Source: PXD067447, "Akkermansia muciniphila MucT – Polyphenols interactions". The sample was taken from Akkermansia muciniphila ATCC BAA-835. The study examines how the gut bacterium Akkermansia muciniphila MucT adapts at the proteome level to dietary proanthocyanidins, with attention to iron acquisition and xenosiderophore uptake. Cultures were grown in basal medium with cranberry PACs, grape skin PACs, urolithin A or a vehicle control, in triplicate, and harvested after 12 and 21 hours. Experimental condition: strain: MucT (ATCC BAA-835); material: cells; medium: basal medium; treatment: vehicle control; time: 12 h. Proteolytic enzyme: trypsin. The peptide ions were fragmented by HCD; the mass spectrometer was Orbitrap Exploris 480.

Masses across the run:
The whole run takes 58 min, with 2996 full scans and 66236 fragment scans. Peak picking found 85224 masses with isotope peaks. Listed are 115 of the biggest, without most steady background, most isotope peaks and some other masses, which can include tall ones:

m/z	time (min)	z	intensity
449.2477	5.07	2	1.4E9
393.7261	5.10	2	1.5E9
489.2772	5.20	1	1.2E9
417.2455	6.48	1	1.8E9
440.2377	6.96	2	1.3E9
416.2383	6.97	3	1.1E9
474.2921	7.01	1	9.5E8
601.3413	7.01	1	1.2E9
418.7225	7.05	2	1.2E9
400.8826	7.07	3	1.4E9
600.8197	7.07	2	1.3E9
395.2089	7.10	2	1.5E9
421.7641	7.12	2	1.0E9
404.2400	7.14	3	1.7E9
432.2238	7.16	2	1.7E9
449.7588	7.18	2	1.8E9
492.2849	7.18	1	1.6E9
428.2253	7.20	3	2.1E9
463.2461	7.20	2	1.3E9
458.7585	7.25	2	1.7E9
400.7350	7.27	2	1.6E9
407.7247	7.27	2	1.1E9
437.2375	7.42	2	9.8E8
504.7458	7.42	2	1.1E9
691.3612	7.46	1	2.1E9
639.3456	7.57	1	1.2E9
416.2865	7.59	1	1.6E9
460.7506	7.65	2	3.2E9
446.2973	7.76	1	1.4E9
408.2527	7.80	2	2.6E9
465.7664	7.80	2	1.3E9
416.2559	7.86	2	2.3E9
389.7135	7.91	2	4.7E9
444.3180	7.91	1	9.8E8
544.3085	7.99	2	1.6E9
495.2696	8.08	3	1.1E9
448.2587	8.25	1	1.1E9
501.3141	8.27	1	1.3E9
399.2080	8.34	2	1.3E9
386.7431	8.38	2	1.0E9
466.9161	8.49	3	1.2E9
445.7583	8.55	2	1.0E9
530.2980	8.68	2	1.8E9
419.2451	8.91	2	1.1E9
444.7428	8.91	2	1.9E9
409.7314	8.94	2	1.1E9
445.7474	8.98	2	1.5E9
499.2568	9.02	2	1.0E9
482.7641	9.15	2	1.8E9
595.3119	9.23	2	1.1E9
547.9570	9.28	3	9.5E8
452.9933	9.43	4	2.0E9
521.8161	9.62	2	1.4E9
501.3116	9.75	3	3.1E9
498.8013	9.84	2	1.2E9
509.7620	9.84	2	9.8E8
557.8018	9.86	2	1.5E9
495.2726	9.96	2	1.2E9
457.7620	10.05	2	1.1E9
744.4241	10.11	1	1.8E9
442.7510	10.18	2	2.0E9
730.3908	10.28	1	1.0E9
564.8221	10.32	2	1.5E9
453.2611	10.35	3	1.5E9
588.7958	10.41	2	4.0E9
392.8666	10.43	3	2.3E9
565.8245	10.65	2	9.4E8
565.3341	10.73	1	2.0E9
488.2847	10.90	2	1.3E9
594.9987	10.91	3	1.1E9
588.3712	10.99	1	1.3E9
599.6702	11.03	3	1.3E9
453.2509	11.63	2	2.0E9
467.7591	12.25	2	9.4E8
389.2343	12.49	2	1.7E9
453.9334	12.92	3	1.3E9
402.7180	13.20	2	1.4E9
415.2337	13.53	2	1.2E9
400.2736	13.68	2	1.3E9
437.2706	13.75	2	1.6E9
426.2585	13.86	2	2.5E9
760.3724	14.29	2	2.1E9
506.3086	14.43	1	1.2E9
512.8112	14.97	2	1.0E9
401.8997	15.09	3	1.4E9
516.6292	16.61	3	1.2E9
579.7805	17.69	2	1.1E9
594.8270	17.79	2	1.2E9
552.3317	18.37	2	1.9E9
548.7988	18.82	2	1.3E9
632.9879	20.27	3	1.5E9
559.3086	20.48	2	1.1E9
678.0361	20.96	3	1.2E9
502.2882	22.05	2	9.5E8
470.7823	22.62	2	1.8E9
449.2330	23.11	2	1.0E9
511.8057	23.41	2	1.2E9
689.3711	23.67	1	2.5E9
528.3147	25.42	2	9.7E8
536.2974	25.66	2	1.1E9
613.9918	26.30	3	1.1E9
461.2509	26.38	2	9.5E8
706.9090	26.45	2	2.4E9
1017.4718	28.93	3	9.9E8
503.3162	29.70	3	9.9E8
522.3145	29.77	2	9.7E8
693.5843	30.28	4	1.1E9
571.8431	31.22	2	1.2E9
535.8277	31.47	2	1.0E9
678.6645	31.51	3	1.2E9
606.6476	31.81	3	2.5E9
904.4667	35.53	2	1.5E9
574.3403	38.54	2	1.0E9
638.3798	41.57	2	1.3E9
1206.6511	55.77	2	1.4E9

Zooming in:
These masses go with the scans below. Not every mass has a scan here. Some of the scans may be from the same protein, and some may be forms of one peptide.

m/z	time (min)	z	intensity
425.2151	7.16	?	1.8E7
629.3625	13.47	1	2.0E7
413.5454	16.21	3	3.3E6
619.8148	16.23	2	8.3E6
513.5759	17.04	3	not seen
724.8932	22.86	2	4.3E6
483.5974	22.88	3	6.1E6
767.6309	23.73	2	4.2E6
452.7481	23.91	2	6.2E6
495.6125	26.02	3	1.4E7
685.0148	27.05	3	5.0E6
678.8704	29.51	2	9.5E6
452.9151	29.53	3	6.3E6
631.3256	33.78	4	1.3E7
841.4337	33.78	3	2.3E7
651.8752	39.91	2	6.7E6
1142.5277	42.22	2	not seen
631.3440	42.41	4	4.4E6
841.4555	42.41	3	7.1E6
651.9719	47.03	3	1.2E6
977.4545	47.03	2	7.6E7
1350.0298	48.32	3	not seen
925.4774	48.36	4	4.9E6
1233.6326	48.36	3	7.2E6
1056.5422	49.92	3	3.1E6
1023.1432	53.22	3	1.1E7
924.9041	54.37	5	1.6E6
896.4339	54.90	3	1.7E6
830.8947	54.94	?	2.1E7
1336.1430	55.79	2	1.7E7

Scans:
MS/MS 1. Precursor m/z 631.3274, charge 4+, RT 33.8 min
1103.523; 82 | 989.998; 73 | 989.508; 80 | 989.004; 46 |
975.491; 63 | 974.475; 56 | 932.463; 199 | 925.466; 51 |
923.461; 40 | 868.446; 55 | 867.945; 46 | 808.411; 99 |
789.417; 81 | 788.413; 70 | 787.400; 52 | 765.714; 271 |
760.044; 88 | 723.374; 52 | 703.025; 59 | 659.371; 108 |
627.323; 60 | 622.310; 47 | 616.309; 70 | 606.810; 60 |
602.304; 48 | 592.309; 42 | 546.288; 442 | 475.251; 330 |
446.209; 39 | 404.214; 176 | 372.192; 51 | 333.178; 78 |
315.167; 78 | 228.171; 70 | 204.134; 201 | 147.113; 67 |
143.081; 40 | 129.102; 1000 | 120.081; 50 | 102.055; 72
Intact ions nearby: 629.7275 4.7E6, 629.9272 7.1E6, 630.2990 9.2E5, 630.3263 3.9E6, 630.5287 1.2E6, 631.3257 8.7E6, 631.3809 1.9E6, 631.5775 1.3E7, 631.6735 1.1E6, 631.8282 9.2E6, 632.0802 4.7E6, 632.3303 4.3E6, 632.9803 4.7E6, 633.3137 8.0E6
Marked peaks:
  147.113 y1+
  204.134 y2+
  333.178 y3+
  404.214 y4+
  475.251 y5+
  546.288 y6+
  659.371 y7+
  788.413 y8+
  974.475 y10+
  1103.523 y11+
  616.309 y12++
  723.374 y14++
  787.400 y15++
  925.466 y17++
  703.025 y19+++
  765.714 y21+++
  808.411 y22+++
  228.171 b2+
  867.945 b15++
  932.463 b16++
  989.004 b17++
  129.102 y1-H2O+
  315.167 y3-H2O+
  923.461 b16-H2O++
  143.081 int. AA
  446.209 int. GMKE
  102.055 Imm-E
  120.081 Imm-F
  868.446 b15++ isotope
  989.508 b17++ isotope
Sequences that fit:
#1 VKGMKEFEQTLKEGEELAAAEGK, 99%
Protein: Ankyrin (Amuc_1063, B2UR04)

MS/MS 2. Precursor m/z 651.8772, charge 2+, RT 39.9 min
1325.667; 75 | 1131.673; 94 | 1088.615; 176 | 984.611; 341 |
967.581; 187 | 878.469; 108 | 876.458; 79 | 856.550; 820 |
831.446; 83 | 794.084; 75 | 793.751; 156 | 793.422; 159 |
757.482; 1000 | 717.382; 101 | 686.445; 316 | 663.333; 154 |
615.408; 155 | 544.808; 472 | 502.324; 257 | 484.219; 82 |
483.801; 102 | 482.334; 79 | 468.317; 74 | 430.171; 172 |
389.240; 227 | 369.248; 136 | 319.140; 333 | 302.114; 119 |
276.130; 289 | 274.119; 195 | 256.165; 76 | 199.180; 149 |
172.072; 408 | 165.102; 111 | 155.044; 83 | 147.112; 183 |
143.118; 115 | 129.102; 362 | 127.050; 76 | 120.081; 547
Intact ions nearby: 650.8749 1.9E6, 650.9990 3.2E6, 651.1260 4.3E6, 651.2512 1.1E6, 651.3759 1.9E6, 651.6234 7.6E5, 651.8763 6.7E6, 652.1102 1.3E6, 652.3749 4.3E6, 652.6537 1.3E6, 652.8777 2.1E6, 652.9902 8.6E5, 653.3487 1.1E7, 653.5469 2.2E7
Marked peaks:
  147.112 y1+
  389.240 y3+
  502.324 y4+
  615.408 y5+
  686.445 y6+
  757.482 y7+
  856.550 y8+
  984.611 y9+
  1131.673 y10+
  172.072 b2+
  319.140 b3+
  129.102 y1-H2O+
  967.581 y9-NH3+
  483.801 y9-H2O++
  155.044 b2-NH3+
  302.114 b3-NH3+
  430.171 b4-NH3+
  256.165 int. AAL
  369.248 int. AALL
  120.081 Imm-F
Sequences that fit:
#1 GNFQVAALLLEK, 99%
Protein: Ankyrin (Amuc_1063, B2UR04)

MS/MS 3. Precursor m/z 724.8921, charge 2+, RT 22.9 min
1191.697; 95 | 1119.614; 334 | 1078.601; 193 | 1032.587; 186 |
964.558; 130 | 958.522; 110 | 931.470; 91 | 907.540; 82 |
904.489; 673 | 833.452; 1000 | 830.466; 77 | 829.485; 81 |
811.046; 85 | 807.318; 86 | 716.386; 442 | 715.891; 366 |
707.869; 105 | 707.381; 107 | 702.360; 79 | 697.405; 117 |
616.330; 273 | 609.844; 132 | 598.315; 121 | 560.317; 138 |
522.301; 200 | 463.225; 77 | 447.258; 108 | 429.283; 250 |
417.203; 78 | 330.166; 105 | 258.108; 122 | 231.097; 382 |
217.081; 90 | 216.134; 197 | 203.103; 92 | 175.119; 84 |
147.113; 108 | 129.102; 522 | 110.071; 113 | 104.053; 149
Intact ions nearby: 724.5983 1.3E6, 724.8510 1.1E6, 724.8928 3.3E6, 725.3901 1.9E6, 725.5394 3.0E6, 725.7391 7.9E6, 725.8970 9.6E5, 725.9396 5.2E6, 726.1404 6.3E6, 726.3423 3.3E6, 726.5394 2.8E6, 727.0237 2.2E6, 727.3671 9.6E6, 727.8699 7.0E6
Marked peaks:
  175.119 y1+
  522.301 y4+
  833.452 y7+
  904.489 y8+
  1032.587 y9+
  1119.614 y10+
  560.317 y10++
  609.844 y11++
  231.097 b2+
  330.166 b3+
  616.330 b6+
  598.315 b6-H2O+
  203.103 a2+
  715.891 parent-H2O++
  216.134 int. SK
  716.386 parent-H2O++ isotope
Sequences that fit:
#1 TEVSKAPVDSFIR, 99%
Protein: Ankyrin (Amuc_1063, B2UR04)

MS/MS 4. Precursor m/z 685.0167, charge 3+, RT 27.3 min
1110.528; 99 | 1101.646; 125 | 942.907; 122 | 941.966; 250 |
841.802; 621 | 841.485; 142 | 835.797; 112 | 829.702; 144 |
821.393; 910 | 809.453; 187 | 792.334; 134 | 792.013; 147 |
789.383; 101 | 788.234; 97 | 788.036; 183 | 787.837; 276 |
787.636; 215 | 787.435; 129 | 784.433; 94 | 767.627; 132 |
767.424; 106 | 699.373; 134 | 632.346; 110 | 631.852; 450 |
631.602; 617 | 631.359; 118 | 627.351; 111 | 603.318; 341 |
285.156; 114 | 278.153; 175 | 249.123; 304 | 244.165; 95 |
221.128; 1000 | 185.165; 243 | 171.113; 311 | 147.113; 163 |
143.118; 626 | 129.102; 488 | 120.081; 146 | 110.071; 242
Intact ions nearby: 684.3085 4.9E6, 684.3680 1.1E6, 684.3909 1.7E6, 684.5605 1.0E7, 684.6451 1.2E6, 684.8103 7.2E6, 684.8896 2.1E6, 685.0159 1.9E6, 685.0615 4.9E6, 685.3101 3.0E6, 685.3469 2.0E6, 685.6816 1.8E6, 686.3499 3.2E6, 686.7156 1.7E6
Marked peaks:
  147.113 y1+
  1110.528 y9+
  821.393 y14++
  941.966 y17++
  171.113 b2+
  129.102 y1-H2O+
  143.118 a2+
  110.071 Imm-H
  120.081 Imm-F
Sequences that fit:
#1 AVAGLPPEHAPEFMEAMKK, 60%
#2 something unlisted, 40%
Protein: Ankyrin (Amuc_1063, B2UR04), if the peptide is right

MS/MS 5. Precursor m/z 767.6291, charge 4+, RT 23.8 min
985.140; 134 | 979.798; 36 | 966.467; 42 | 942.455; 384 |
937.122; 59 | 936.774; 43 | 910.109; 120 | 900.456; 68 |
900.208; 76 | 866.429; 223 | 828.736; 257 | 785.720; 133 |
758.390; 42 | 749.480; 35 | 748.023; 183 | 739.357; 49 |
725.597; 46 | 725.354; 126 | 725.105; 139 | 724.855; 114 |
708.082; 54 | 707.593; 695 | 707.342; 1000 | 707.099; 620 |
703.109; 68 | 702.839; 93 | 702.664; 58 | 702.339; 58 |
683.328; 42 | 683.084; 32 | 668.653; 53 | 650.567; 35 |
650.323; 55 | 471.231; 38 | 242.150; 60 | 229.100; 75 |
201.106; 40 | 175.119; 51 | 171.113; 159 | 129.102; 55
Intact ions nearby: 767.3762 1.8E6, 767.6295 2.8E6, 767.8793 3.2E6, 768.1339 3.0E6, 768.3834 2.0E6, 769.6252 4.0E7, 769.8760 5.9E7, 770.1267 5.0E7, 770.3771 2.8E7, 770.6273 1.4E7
Marked peaks: none
Sequences that fit: no reliable match

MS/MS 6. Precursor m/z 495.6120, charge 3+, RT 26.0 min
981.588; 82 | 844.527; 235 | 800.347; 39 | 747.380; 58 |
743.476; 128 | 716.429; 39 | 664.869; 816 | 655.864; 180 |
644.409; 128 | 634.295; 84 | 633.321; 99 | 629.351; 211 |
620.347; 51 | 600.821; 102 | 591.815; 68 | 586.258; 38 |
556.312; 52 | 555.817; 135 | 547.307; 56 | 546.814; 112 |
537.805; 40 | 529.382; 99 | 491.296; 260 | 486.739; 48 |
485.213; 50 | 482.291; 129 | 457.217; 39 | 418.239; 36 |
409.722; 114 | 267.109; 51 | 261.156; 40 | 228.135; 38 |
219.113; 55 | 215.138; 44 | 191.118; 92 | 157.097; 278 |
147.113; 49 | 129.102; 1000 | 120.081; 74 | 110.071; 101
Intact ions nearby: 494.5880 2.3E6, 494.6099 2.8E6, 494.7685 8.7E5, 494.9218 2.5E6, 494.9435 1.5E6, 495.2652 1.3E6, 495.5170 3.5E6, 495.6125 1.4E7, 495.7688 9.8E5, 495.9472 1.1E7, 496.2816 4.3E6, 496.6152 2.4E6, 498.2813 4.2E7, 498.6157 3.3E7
Marked peaks:
  147.113 y1+
  529.382 y4+
  644.409 y5+
  743.476 y6+
  844.527 y7+
  981.588 y8+
  491.296 y8++
  555.817 y9++
  629.351 y10++
  664.869 y11++
  157.097 b2+
  228.135 b3+
  591.815 b11++
  482.291 y8-H2O++
  546.814 y9-H2O++
  547.307 y9-NH3++
  620.347 y10-H2O++
  655.864 y11-H2O++
  129.102 a2+
  191.118 int. AF-CO
  219.113 int. AF
  267.109 int. EH
  485.213 int. AFEH
  110.071 Imm-H
  120.081 Imm-F
Sequences that fit:
#1 GVAFEHTVDLLRK, 99%
Protein: Ankyrin (Amuc_1063, B2UR04)

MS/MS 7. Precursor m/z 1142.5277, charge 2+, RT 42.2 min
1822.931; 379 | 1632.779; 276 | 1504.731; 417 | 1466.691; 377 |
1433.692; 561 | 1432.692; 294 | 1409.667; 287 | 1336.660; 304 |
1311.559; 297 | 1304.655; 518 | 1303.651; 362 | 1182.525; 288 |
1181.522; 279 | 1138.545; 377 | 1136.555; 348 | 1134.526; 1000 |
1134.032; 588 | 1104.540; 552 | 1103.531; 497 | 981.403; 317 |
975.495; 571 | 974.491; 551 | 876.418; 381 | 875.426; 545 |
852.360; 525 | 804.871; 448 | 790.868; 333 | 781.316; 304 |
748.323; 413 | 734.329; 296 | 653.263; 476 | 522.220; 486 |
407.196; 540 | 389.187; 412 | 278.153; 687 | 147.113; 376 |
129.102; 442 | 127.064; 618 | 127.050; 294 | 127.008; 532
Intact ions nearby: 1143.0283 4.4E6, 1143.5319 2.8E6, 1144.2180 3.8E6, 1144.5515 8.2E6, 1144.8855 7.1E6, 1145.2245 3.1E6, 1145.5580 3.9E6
Marked peaks:
  147.113 y1+
  278.153 y2+
  407.196 y3+
  522.220 y4+
  653.263 y5+
  781.316 y6+
  852.360 y7+
  981.403 y8+
  1181.522 y10+
  875.426 b7+
  974.491 b8+
  1103.531 b9+
  1303.651 b11+
  1432.692 b12+
  129.102 y1-H2O+
  389.187 y3-H2O+
  975.495 b8+ isotope
  1104.540 b9+ isotope
  1182.525 y10+ isotope
  1304.655 b11+ isotope
Sequences that fit:
#1 C[Propionamide]RTQMALVESIEAQMDEMK, 60%
#2 something unlisted, 40%
Protein: Aminoglycoside phosphotransferase domain-containing protein (Amuc_0030, B2UL88), if the peptide is right

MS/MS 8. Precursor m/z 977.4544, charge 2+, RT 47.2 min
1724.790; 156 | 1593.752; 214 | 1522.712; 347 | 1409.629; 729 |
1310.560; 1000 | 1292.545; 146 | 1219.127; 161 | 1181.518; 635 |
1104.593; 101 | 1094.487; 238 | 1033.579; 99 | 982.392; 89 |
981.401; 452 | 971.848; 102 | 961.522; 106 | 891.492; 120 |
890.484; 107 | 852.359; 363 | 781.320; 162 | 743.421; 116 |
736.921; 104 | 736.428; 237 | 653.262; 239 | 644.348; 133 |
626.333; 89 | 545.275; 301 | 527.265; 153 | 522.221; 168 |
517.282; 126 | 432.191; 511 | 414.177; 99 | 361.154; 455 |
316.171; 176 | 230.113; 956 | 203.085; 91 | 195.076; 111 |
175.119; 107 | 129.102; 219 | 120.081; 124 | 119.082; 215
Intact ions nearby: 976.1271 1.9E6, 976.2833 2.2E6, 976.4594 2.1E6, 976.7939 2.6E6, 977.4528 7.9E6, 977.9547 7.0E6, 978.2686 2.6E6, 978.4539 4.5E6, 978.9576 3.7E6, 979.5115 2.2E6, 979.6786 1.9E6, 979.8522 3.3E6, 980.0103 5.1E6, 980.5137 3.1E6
Marked peaks:
  522.221 y4+
  653.262 y5+
  781.320 y6+
  852.359 y7+
  981.401 y8+
  1094.487 y9+
  1181.518 y10+
  1310.560 y11+
  1409.629 y12+
  1522.712 y13+
  1593.752 y14+
  1724.790 y15+
  230.113 b2+
  361.154 b3+
  432.191 b4+
  545.275 b5+
  644.348 b6+
  129.102 y1-H2O+
  1292.545 y11-H2O+
  414.177 b4-H2O+
  527.265 b5-H2O+
  626.333 b6-H2O+
  517.282 a5+
  203.085 int. MA
  316.171 int. MAL
Sequences that fit:
#1 TQMALVESIEAQMDEMK, 99%
Protein: Aminoglycoside phosphotransferase domain-containing protein (Amuc_0030, B2UL88)

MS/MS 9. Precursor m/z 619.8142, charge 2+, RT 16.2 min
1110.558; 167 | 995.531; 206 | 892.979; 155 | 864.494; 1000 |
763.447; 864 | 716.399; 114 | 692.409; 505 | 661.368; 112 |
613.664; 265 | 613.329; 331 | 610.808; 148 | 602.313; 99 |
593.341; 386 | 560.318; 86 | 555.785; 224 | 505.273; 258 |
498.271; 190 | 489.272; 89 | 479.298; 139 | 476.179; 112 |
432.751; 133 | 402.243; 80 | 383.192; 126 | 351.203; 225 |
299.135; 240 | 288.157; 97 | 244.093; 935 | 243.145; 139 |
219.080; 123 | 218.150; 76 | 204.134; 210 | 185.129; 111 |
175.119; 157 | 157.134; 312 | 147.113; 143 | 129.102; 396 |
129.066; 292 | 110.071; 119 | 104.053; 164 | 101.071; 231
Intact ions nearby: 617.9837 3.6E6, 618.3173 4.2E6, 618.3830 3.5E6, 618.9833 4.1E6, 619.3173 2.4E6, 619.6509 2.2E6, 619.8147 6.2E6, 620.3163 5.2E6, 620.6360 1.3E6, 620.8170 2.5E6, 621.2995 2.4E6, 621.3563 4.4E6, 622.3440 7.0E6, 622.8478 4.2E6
Marked peaks:
  147.113 y1+
  204.134 y2+
  351.203 y3+
  479.298 y4+
  593.341 y5+
  692.409 y6+
  763.447 y7+
  864.494 y8+
  432.751 y8++
  995.531 y9+
  498.271 y9++
  1110.558 y10+
  555.785 y10++
  129.066 b2+
  244.093 b3+
  476.179 b5+
  129.102 y1-H2O+
  101.071 a2+
  610.808 parent-H2O++
  243.145 int. NK
  104.053 Imm-M
Sequences that fit:
#1 GADMTAVNKFGK, 99%
Protein: Ankyrin (Amuc_1063, B2UR04)

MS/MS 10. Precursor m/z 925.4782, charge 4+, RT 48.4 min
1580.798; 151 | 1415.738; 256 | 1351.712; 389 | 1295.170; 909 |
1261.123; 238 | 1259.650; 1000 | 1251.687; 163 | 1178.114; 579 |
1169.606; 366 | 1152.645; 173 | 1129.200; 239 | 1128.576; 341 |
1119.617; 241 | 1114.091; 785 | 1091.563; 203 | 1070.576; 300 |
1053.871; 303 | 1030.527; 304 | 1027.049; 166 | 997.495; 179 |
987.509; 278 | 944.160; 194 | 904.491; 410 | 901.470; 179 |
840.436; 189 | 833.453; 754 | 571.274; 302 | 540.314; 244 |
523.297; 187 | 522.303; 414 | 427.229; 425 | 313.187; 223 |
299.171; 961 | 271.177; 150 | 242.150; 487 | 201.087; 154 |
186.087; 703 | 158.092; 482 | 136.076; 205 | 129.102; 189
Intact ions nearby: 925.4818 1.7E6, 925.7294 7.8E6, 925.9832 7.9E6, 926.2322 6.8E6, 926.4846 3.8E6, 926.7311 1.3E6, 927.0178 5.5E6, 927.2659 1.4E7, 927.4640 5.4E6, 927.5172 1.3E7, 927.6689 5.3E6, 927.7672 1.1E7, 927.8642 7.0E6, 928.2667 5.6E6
Compared with scan 3, this peptide measures about 2250.11 Da heavier. The peaks in common include that scan's y4+, y7+, y8+ and y10+.
Marked peaks:
  522.303 y4+
  833.453 y7+
  904.491 y8+
  1119.617 y10+
  1027.049 y18++
  1070.576 y19++
  1114.091 y20++
  1178.114 y21++
  1259.650 y22++
  1295.170 y23++
  1351.712 y24++
  901.470 y24+++
  1415.738 y26++
  944.160 y26+++
  1053.871 y29+++
  1091.563 y30+++
  186.087 b2+
  299.171 b3+
  427.229 b4+
  540.314 b5+
  997.495 b10+
  1169.606 y21-NH3++
  1580.798 b30-NH3++
  158.092 a2+
  271.177 a3+
  201.087 int. AE
  242.150 int. LQ
  313.187 int. ALQ
  136.076 Imm-Y
Sequences that fit:
#1 NALQLAEEGALAYQSSFDLTKTEVSKAPVDSFIR, 90%
Protein: Ankyrin (Amuc_1063, B2UR04)

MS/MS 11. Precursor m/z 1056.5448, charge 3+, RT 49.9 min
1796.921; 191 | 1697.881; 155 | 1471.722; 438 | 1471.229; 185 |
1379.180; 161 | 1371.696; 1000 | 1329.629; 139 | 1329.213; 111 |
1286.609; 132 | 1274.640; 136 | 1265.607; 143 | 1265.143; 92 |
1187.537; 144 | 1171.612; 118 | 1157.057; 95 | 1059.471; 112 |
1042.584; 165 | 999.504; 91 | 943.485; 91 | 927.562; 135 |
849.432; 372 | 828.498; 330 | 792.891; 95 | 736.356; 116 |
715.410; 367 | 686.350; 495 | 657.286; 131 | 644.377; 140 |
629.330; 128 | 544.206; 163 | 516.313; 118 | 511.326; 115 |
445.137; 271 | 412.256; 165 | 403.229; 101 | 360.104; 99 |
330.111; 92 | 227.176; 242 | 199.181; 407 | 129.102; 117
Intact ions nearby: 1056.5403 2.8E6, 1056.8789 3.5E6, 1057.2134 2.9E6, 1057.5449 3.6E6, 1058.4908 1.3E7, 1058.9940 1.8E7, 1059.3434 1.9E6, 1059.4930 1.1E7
Marked peaks:
  403.229 y4+
  516.313 y5+
  644.377 y6+
  715.410 y7+
  828.498 y8+
  927.562 y9+
  1042.584 y10+
  1274.640 y12+
  1371.696 y13+
  686.350 y13++
  1471.229 y27++
  227.176 b2+
  412.256 b4+
  511.326 b5+
  1697.881 b15+
  849.432 b15++
  1796.921 b16+
  129.102 y1-H2O+
  199.181 a2+
  330.111 int. PCE
  360.104 int. DED
  445.137 int. PCED
  544.206 int. PCEDV
  1471.722 y27++ isotope
Sequences that fit:
#1 IIGQVQAIDRMIDEDVPCEDVLAQLNAAK, 99%
Protein: Metal-sensitive transcriptional repressor (Amuc_1838, B2UN44)

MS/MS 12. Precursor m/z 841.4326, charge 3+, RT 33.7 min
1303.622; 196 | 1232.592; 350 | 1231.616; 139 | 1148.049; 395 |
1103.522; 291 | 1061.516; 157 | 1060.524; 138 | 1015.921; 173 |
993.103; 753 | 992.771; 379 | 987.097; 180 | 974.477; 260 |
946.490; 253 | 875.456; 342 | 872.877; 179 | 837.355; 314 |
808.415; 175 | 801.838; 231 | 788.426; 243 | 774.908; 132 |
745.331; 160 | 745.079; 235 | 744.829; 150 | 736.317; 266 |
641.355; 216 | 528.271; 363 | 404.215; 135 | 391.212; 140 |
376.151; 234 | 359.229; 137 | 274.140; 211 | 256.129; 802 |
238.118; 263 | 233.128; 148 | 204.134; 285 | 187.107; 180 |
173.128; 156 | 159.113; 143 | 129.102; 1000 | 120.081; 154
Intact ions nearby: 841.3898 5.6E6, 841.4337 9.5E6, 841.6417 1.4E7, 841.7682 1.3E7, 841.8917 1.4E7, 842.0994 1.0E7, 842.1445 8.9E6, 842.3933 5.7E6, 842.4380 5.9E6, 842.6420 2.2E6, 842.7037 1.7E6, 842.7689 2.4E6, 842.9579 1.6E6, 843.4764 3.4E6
Same neutral mass as scan 1, at another charge and at about the same time. The peaks in common include scan 1's y2+, y4+, y10+ and y11+.
Marked peaks:
  204.134 y2+
  404.215 y4+
  974.477 y10+
  1103.522 y11+
  1231.616 y12+
  774.908 b13++
  129.102 y1-H2O+
  187.107 y2-NH3+
  641.355 y7-H2O+
  120.081 Imm-F
Sequences that fit:
#1 VKGMKEFEQTLKEGEELAAAEGK, 90%
Protein: Ankyrin (Amuc_1063, B2UR04)
Another precursor seems to contribute: VSSLPYDVMNHREAEEMAAGNDASFLHICR (4+), giving b3+ 274.140, y3+ 391.212, y4+ 528.271, y6+ 788.426, y7+ 875.456, y8+ 946.490, y9+ 1061.516, y11+ 1232.592, y12+ 1303.622

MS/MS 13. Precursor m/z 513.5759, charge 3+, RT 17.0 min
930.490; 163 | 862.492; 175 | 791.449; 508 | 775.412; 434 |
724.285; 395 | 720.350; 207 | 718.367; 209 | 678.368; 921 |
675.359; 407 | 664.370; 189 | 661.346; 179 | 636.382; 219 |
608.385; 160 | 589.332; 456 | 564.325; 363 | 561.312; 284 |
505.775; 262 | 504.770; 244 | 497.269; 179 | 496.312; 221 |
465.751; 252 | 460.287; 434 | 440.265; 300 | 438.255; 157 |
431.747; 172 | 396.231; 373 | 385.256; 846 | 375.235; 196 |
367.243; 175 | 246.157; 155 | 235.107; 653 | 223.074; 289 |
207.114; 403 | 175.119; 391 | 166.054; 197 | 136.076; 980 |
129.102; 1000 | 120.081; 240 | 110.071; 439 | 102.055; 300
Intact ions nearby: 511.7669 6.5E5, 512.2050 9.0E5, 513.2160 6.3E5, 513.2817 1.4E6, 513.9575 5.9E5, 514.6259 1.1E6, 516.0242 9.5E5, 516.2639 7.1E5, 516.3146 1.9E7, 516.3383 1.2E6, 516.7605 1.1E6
Marked peaks:
  175.119 y1+
  246.157 y2+
  460.287 y4+
  589.332 y5+
  718.367 y6+
  724.285 b7+
  102.055 Imm-E
  110.071 Imm-H
Sequences that fit:
#1 DGLEHGDPEETIAR, 90%
Protein: Metal-sensitive transcriptional repressor (Amuc_1838, B2UN44)

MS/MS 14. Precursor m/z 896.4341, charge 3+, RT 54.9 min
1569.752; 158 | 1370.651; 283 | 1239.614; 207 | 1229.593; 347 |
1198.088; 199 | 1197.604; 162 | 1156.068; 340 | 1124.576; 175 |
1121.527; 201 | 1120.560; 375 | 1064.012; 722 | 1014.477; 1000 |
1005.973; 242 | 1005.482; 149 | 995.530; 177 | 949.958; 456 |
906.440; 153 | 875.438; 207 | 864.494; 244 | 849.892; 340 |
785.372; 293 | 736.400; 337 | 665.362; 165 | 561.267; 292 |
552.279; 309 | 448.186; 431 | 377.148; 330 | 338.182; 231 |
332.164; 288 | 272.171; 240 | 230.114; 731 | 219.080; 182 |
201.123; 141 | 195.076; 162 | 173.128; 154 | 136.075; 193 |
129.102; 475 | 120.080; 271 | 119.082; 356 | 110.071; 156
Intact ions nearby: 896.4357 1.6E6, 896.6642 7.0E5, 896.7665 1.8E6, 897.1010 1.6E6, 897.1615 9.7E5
Marked peaks:
  338.182 y2+
  552.279 y4+
  665.362 y5+
  736.400 y6+
  864.494 y7+
  995.530 y8+
  1124.576 y9+
  1239.614 y10+
  1370.651 y11+
  1569.752 y13+
  785.372 y13++
  849.892 y14++
  906.440 y15++
  949.958 y16++
  1014.477 y17++
  1064.012 y18++
  1120.560 y19++
  1156.068 y20++
  1229.593 y21++
  230.114 b2+
  377.148 b3+
  448.186 b4+
  561.267 b5+
  1005.482 y17-H2O++
  1005.973 y17-NH3++
  173.128 int. SI-CO
  201.123 int. SI
  219.080 int. M[Oxidation]A
  332.164 int. M[Oxidation]AL
  136.075 Imm-Y
Sequences that fit:
#1 TQM[Oxidation]ALVESIEAQMDEMKAIVDRY, 99%
Protein: Aminoglycoside phosphotransferase domain-containing protein (Amuc_0030, B2UL88)

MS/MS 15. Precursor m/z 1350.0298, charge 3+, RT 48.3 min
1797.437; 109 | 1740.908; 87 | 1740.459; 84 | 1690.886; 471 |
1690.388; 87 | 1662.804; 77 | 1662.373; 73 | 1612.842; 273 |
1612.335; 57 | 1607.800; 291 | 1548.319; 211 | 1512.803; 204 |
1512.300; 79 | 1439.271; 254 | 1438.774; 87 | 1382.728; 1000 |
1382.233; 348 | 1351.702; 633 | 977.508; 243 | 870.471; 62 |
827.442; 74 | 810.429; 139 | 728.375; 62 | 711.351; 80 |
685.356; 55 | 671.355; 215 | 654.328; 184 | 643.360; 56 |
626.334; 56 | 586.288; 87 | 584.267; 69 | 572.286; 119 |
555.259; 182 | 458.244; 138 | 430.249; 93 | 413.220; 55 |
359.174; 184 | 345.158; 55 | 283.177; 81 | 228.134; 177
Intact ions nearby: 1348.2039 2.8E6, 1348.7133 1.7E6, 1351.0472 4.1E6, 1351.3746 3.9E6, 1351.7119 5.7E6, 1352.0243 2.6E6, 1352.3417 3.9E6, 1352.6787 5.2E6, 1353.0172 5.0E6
Marked peaks: none
Sequences that fit: unassigned
Seems to contain ions of: GGLMVNVGVEAFLPGSQVDIIPPRDLNEYVGKVYEFK (3+), giving b3+ 228.134, b4+ 359.174, b5+ 458.244, b6+ 572.286, y4+ 586.288, b7+ 671.355, y5+ 685.356, b8+ 728.375, b9+ 827.442, y7+ 870.471

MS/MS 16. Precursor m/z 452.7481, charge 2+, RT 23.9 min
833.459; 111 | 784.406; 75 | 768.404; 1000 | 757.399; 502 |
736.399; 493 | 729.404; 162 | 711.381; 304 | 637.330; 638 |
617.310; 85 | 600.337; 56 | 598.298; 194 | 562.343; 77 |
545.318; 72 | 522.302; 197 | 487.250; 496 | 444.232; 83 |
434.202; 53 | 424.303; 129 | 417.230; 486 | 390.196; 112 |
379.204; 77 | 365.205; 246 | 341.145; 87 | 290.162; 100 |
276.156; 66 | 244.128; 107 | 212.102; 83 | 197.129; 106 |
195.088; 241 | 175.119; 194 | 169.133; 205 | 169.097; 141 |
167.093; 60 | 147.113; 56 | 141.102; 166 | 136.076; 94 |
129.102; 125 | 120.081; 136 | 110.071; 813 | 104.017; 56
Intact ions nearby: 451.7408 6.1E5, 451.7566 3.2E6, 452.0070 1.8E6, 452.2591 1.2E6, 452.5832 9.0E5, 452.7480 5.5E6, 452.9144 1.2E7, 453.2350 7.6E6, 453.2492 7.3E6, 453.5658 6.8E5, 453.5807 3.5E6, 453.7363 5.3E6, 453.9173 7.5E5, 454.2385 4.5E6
Relative to scan 3, this peptide measures about 544.29 Da lighter. Shared peaks include that scan's y1+, y4+ and y7+.
Marked peaks:
  175.119 y1+
  522.302 y4+
  637.330 y5+
  736.399 y6+
  833.459 y7+
  417.230 y7++
  169.097 b2+
  141.102 a2+
  444.232 parent-NH3++
  120.081 Imm-F
Sequences that fit:
#1 APVDSFIR, 99%
Protein: Ankyrin (Amuc_1063, B2UR04)

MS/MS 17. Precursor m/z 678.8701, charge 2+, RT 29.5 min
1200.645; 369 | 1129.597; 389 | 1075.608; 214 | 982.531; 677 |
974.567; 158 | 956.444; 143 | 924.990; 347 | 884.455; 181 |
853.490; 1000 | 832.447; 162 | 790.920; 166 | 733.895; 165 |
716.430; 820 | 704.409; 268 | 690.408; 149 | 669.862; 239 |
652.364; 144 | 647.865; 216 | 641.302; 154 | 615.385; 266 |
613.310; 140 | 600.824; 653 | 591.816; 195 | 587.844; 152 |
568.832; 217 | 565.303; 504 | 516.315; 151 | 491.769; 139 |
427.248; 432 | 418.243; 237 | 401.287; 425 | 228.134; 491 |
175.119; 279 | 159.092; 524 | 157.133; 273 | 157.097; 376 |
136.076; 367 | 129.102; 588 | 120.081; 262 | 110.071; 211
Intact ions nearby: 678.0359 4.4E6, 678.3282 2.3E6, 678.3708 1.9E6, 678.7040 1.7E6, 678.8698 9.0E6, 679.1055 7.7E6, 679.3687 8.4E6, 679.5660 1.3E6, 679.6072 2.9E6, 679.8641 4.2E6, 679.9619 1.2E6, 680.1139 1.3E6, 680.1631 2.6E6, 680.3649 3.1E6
Against scan 6, the neutral mass is about 128.09 Da lighter. Shared peaks include scan 6's b2+, b3+ and b11++. Moved by the same mass: scan 6's y4+ to 401.287 (y3+ here), y5+ to 516.315 (y4+ here), y6+ to 615.385 (y5+ here), y7+ to 716.430 (y6+ here), y8+ to 853.490 (y7+ here).
Marked peaks:
  175.119 y1+
  401.287 y3+
  516.315 y4+
  615.385 y5+
  716.430 y6+
  853.490 y7+
  427.248 y7++
  982.531 y8+
  491.769 y8++
  1129.597 y9+
  565.303 y9++
  1200.645 y10+
  600.824 y10++
  157.097 b2+
  228.134 b3+
  641.302 b6+
  956.444 b9+
  591.816 b11++
  418.243 y7-H2O++
  129.102 a2+
  613.310 a6+
  669.862 parent-H2O++
  110.071 Imm-H
  120.081 Imm-F
Sequences that fit:
#1 GVAFEHTVDLLR, 99%
Protein: Ankyrin (Amuc_1063, B2UR04)

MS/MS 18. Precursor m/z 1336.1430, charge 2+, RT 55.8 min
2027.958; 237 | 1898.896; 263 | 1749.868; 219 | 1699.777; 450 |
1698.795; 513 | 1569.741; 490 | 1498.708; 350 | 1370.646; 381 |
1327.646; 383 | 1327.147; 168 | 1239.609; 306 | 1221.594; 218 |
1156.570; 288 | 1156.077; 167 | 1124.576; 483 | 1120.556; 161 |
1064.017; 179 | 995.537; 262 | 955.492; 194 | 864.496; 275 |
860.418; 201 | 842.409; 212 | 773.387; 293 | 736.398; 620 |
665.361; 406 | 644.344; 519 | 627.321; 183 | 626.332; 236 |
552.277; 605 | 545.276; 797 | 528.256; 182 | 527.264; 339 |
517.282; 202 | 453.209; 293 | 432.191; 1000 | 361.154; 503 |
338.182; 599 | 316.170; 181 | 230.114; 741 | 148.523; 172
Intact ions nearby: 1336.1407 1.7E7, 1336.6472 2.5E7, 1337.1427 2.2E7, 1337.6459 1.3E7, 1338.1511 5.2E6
Compared with scan 14, the neutral mass is about 16.01 Da lighter. The peaks in common include that scan's y8+, y9+, y10+, y11+, y13+, y18++, y19++ and y20++. Shifted by that mass, divided by the ion's charge: scan 14's y21++ to 1221.594.
Marked peaks:
  338.182 y2+
  453.209 y3+
  552.277 y4+
  665.361 y5+
  736.398 y6+
  864.496 y7+
  995.537 y8+
  1124.576 y9+
  1239.609 y10+
  1370.646 y11+
  1498.708 y12+
  1569.741 y13+
  1698.795 y14+
  1898.896 y16+
  2027.958 y17+
  1064.017 y18++
  1120.556 y19++
  1156.077 y20++
  1221.594 y21++
  230.114 b2+
  361.154 b3+
  432.191 b4+
  545.276 b5+
  644.344 b6+
  773.387 b7+
  860.418 b8+
  527.264 b5-H2O+
  626.332 b6-H2O+
  627.321 b6-NH3+
  842.409 b8-H2O+
  955.492 b9-H2O+
  517.282 a5+
  1327.147 parent-H2O++
  316.170 int. MAL
  1156.570 y20++ isotope
  1327.646 parent-H2O++ isotope
Sequences that fit:
#1 TQMALVESIEAQMDEMKAIVDRY, 99%
Protein: Aminoglycoside phosphotransferase domain-containing protein (Amuc_0030, B2UL88)

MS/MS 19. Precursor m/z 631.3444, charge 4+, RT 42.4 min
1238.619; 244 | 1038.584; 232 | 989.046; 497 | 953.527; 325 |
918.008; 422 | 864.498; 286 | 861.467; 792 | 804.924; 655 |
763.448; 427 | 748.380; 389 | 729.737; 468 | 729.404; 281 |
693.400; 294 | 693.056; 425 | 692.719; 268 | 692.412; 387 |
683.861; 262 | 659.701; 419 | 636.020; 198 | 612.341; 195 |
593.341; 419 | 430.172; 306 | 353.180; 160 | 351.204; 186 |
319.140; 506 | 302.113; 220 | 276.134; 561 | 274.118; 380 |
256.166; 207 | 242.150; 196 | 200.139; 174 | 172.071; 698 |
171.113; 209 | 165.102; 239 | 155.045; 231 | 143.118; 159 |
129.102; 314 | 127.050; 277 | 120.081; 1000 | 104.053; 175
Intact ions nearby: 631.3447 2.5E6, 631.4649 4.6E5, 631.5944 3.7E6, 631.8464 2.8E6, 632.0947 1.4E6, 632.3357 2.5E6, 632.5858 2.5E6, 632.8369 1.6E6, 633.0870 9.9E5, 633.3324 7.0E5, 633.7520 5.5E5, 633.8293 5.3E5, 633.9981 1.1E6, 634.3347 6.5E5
Relative to scan 9, this peptide measures about 1283.73 Da heavier. Shared peaks include scan 9's y3+, y5+, y6+, y7+ and y8+.
Marked peaks:
  351.204 y3+
  593.341 y5+
  692.412 y6+
  763.448 y7+
  864.498 y8+
  1238.619 y12+
  683.861 y13++
  748.380 y14++
  804.924 y15++
  861.467 y16++
  918.008 y17++
  612.341 y17+++
  953.527 y18++
  636.020 y18+++
  989.046 y19++
  659.701 y19+++
  1038.584 y20++
  692.719 y20+++
  172.071 b2+
  319.140 b3+
  129.102 y1-H2O+
  155.045 b2-NH3+
  302.113 b3-NH3+
  430.172 b4-NH3+
  143.118 int. VA-CO
  171.113 int. VA
  242.150 int. VAA
  256.166 int. AAL
  276.134 int. FQ
  104.053 Imm-M
  120.081 Imm-F
  693.056 y20+++ isotope
Sequences that fit:
#1 GNFQVAALLLEKGADMTAVNKFGK, 99%
Protein: Ankyrin (Amuc_1063, B2UR04)

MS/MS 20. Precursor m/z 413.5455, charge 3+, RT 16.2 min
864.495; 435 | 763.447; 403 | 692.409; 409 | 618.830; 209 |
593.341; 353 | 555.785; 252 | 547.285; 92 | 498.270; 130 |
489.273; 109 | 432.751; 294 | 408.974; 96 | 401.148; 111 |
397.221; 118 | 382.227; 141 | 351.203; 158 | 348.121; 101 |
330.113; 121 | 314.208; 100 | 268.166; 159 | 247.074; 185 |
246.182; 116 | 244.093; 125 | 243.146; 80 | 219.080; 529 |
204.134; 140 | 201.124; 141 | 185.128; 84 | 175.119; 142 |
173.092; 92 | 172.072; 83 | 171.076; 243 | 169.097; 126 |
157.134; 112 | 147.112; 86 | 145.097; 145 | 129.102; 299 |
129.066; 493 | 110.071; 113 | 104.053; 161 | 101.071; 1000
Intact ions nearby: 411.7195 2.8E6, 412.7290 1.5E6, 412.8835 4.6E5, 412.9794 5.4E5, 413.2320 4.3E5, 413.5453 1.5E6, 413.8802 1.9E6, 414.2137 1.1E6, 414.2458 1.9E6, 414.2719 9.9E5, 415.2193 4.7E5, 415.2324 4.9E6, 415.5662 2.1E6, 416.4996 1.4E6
Same neutral mass as scan 9, in a different charge state and at about the same time. Recurring here: scan 9's y3+, y5+, y6+, y7+, y8+, y8++, y9++ and y10++.
Marked peaks:
  147.112 y1+
  204.134 y2+
  351.203 y3+
  593.341 y5+
  692.409 y6+
  763.447 y7+
  382.227 y7++
  864.495 y8+
  432.751 y8++
  498.270 y9++
  555.785 y10++
  129.066 b2+
  244.093 b3+
  129.102 y1-H2O+
  101.071 a2+
  145.097 int. TA-CO
  173.092 int. TA
  219.080 int. DM-CO
  243.146 int. NK
  247.074 int. DM
  330.113 int. DMT-H2O
  348.121 int. DMT
  104.053 Imm-M
Sequences that fit:
#1 GADMTAVNKFGK, 99%
Protein: Ankyrin (Amuc_1063, B2UR04)

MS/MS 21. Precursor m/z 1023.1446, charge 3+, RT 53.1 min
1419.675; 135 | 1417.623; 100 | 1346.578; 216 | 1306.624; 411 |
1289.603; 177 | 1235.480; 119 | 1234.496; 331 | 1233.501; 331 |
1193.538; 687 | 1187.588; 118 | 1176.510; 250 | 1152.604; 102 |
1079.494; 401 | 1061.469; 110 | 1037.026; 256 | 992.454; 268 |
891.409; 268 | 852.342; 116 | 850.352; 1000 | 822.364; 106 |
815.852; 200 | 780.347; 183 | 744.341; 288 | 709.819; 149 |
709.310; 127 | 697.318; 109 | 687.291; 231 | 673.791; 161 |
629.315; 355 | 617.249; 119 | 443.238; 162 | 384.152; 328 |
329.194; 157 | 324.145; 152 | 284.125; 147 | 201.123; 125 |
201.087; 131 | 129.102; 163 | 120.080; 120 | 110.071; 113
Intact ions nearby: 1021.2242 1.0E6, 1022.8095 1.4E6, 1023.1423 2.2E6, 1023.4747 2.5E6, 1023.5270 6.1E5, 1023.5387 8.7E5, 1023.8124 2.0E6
Marked peaks: none
Sequences that fit: none found

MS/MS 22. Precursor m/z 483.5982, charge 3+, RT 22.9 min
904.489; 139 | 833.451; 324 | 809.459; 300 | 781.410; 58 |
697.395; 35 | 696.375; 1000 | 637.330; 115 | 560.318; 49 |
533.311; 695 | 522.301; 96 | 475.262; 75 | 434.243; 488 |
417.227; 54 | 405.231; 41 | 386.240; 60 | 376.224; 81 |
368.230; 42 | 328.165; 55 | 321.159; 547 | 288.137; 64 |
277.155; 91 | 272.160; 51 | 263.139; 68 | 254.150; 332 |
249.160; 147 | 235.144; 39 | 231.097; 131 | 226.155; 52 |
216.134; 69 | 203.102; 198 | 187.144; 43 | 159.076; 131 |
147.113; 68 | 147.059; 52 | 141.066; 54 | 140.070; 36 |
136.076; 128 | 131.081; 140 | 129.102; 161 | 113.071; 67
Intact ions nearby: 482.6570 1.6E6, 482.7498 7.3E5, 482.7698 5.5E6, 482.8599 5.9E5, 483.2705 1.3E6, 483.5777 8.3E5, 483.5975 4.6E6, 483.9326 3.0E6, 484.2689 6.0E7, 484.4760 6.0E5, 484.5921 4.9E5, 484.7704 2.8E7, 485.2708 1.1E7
The same neutral mass as scan 3, at another charge and at about the same time. Shared peaks include that scan's b2+, y4+, y7+ and y8+.
Marked peaks:
  522.301 y4+
  637.330 y5+
  833.451 y7+
  417.227 y7++
  904.489 y8+
  231.097 b2+
  203.102 a2+
Sequences that fit:
#1 TEVSKAPVDSFIR, 99%
Protein: Ankyrin (Amuc_1063, B2UR04)

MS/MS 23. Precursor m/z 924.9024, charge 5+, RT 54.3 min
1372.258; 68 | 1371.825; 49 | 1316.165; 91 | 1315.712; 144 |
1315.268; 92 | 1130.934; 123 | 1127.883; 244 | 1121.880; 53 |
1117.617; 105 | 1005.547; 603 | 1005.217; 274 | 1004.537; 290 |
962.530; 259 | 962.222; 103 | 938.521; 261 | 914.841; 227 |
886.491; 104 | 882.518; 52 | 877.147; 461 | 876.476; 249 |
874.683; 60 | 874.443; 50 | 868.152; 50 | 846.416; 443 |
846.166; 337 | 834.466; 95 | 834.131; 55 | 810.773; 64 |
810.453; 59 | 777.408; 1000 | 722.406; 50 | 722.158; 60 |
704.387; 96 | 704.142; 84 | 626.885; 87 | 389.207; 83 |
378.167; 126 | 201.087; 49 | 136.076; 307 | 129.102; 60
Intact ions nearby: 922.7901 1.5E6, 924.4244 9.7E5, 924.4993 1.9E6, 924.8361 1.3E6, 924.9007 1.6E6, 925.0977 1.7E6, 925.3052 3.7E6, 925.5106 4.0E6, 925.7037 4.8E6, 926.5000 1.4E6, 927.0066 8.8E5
Marked peaks: none
Sequences that fit: unassigned

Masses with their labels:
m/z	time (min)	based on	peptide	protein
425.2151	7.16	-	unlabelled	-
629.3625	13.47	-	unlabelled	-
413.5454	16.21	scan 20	GADMTAVNKFGK	Ankyrin (B2UR04)
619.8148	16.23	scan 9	GADMTAVNKFGK	Ankyrin (B2UR04)
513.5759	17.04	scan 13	DGLEHGDPEETIAR	Metal-sensitive transcriptional repressor (B2UN44)
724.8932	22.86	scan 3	TEVSKAPVDSFIR	Ankyrin (B2UR04)
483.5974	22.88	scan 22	TEVSKAPVDSFIR	Ankyrin (B2UR04)
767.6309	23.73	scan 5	unlabelled	-
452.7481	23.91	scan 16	APVDSFIR	Ankyrin (B2UR04)
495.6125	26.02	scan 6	GVAFEHTVDLLRK	Ankyrin (B2UR04)
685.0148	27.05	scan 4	AVAGLPPEHAPEFMEAMKK (uncertain)	Ankyrin (B2UR04), if the peptide is right
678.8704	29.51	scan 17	GVAFEHTVDLLR	Ankyrin (B2UR04)
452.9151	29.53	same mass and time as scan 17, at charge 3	GVAFEHTVDLLR	Ankyrin (B2UR04)
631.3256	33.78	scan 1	VKGMKEFEQTLKEGEELAAAEGK	Ankyrin (B2UR04)
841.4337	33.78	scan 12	VKGMKEFEQTLKEGEELAAAEGK	Ankyrin (B2UR04)
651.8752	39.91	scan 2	GNFQVAALLLEK	Ankyrin (B2UR04)
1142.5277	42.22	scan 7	C[Propionamide]RTQMALVESIEAQMDEMK (uncertain)	Aminoglycoside phosphotransferase domain-containing protein (B2UL88), if the peptide is right
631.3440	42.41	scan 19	GNFQVAALLLEKGADMTAVNKFGK	Ankyrin (B2UR04)
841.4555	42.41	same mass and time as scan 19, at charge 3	GNFQVAALLLEKGADMTAVNKFGK	Ankyrin (B2UR04)
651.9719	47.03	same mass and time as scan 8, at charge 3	TQMALVESIEAQMDEMK	Aminoglycoside phosphotransferase domain-containing protein (B2UL88)
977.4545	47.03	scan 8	TQMALVESIEAQMDEMK	Aminoglycoside phosphotransferase domain-containing protein (B2UL88)
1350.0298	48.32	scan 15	unlabelled	-
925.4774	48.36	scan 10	NALQLAEEGALAYQSSFDLTKTEVSKAPVDSFIR	Ankyrin (B2UR04)
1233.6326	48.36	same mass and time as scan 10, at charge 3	NALQLAEEGALAYQSSFDLTKTEVSKAPVDSFIR	Ankyrin (B2UR04)
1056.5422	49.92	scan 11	IIGQVQAIDRMIDEDVPCEDVLAQLNAAK	Metal-sensitive transcriptional repressor (B2UN44)
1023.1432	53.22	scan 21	unlabelled	-
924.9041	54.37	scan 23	unlabelled	-
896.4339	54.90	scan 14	TQM[Oxidation]ALVESIEAQMDEMKAIVDRY	Aminoglycoside phosphotransferase domain-containing protein (B2UL88)
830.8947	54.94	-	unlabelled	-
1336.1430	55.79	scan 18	TQMALVESIEAQMDEMKAIVDRY	Aminoglycoside phosphotransferase domain-containing protein (B2UL88)

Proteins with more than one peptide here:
- Scans 1, 2, 3, 6, 9, 10, 12, 16, 17, 19, 20 and 22: 9 peptides of Ankyrin (Amuc_1063, B2UR04). These scans cover residues 68-90, 191-248 and 325-337 of its 341 residues. Scan 4 may belong here too.
- Scans 8, 14 and 18: 2 peptides of Aminoglycoside phosphotransferase domain-containing protein (Amuc_0030, B2UL88). These scans cover residues 342-364 of its 364 residues. Scan 7 may belong here too.
- Scans 11 and 13: 2 peptides of Metal-sensitive transcriptional repressor (Amuc_1838, B2UN44). These scans cover residues 17-45 and 66-79 of its 91 residues.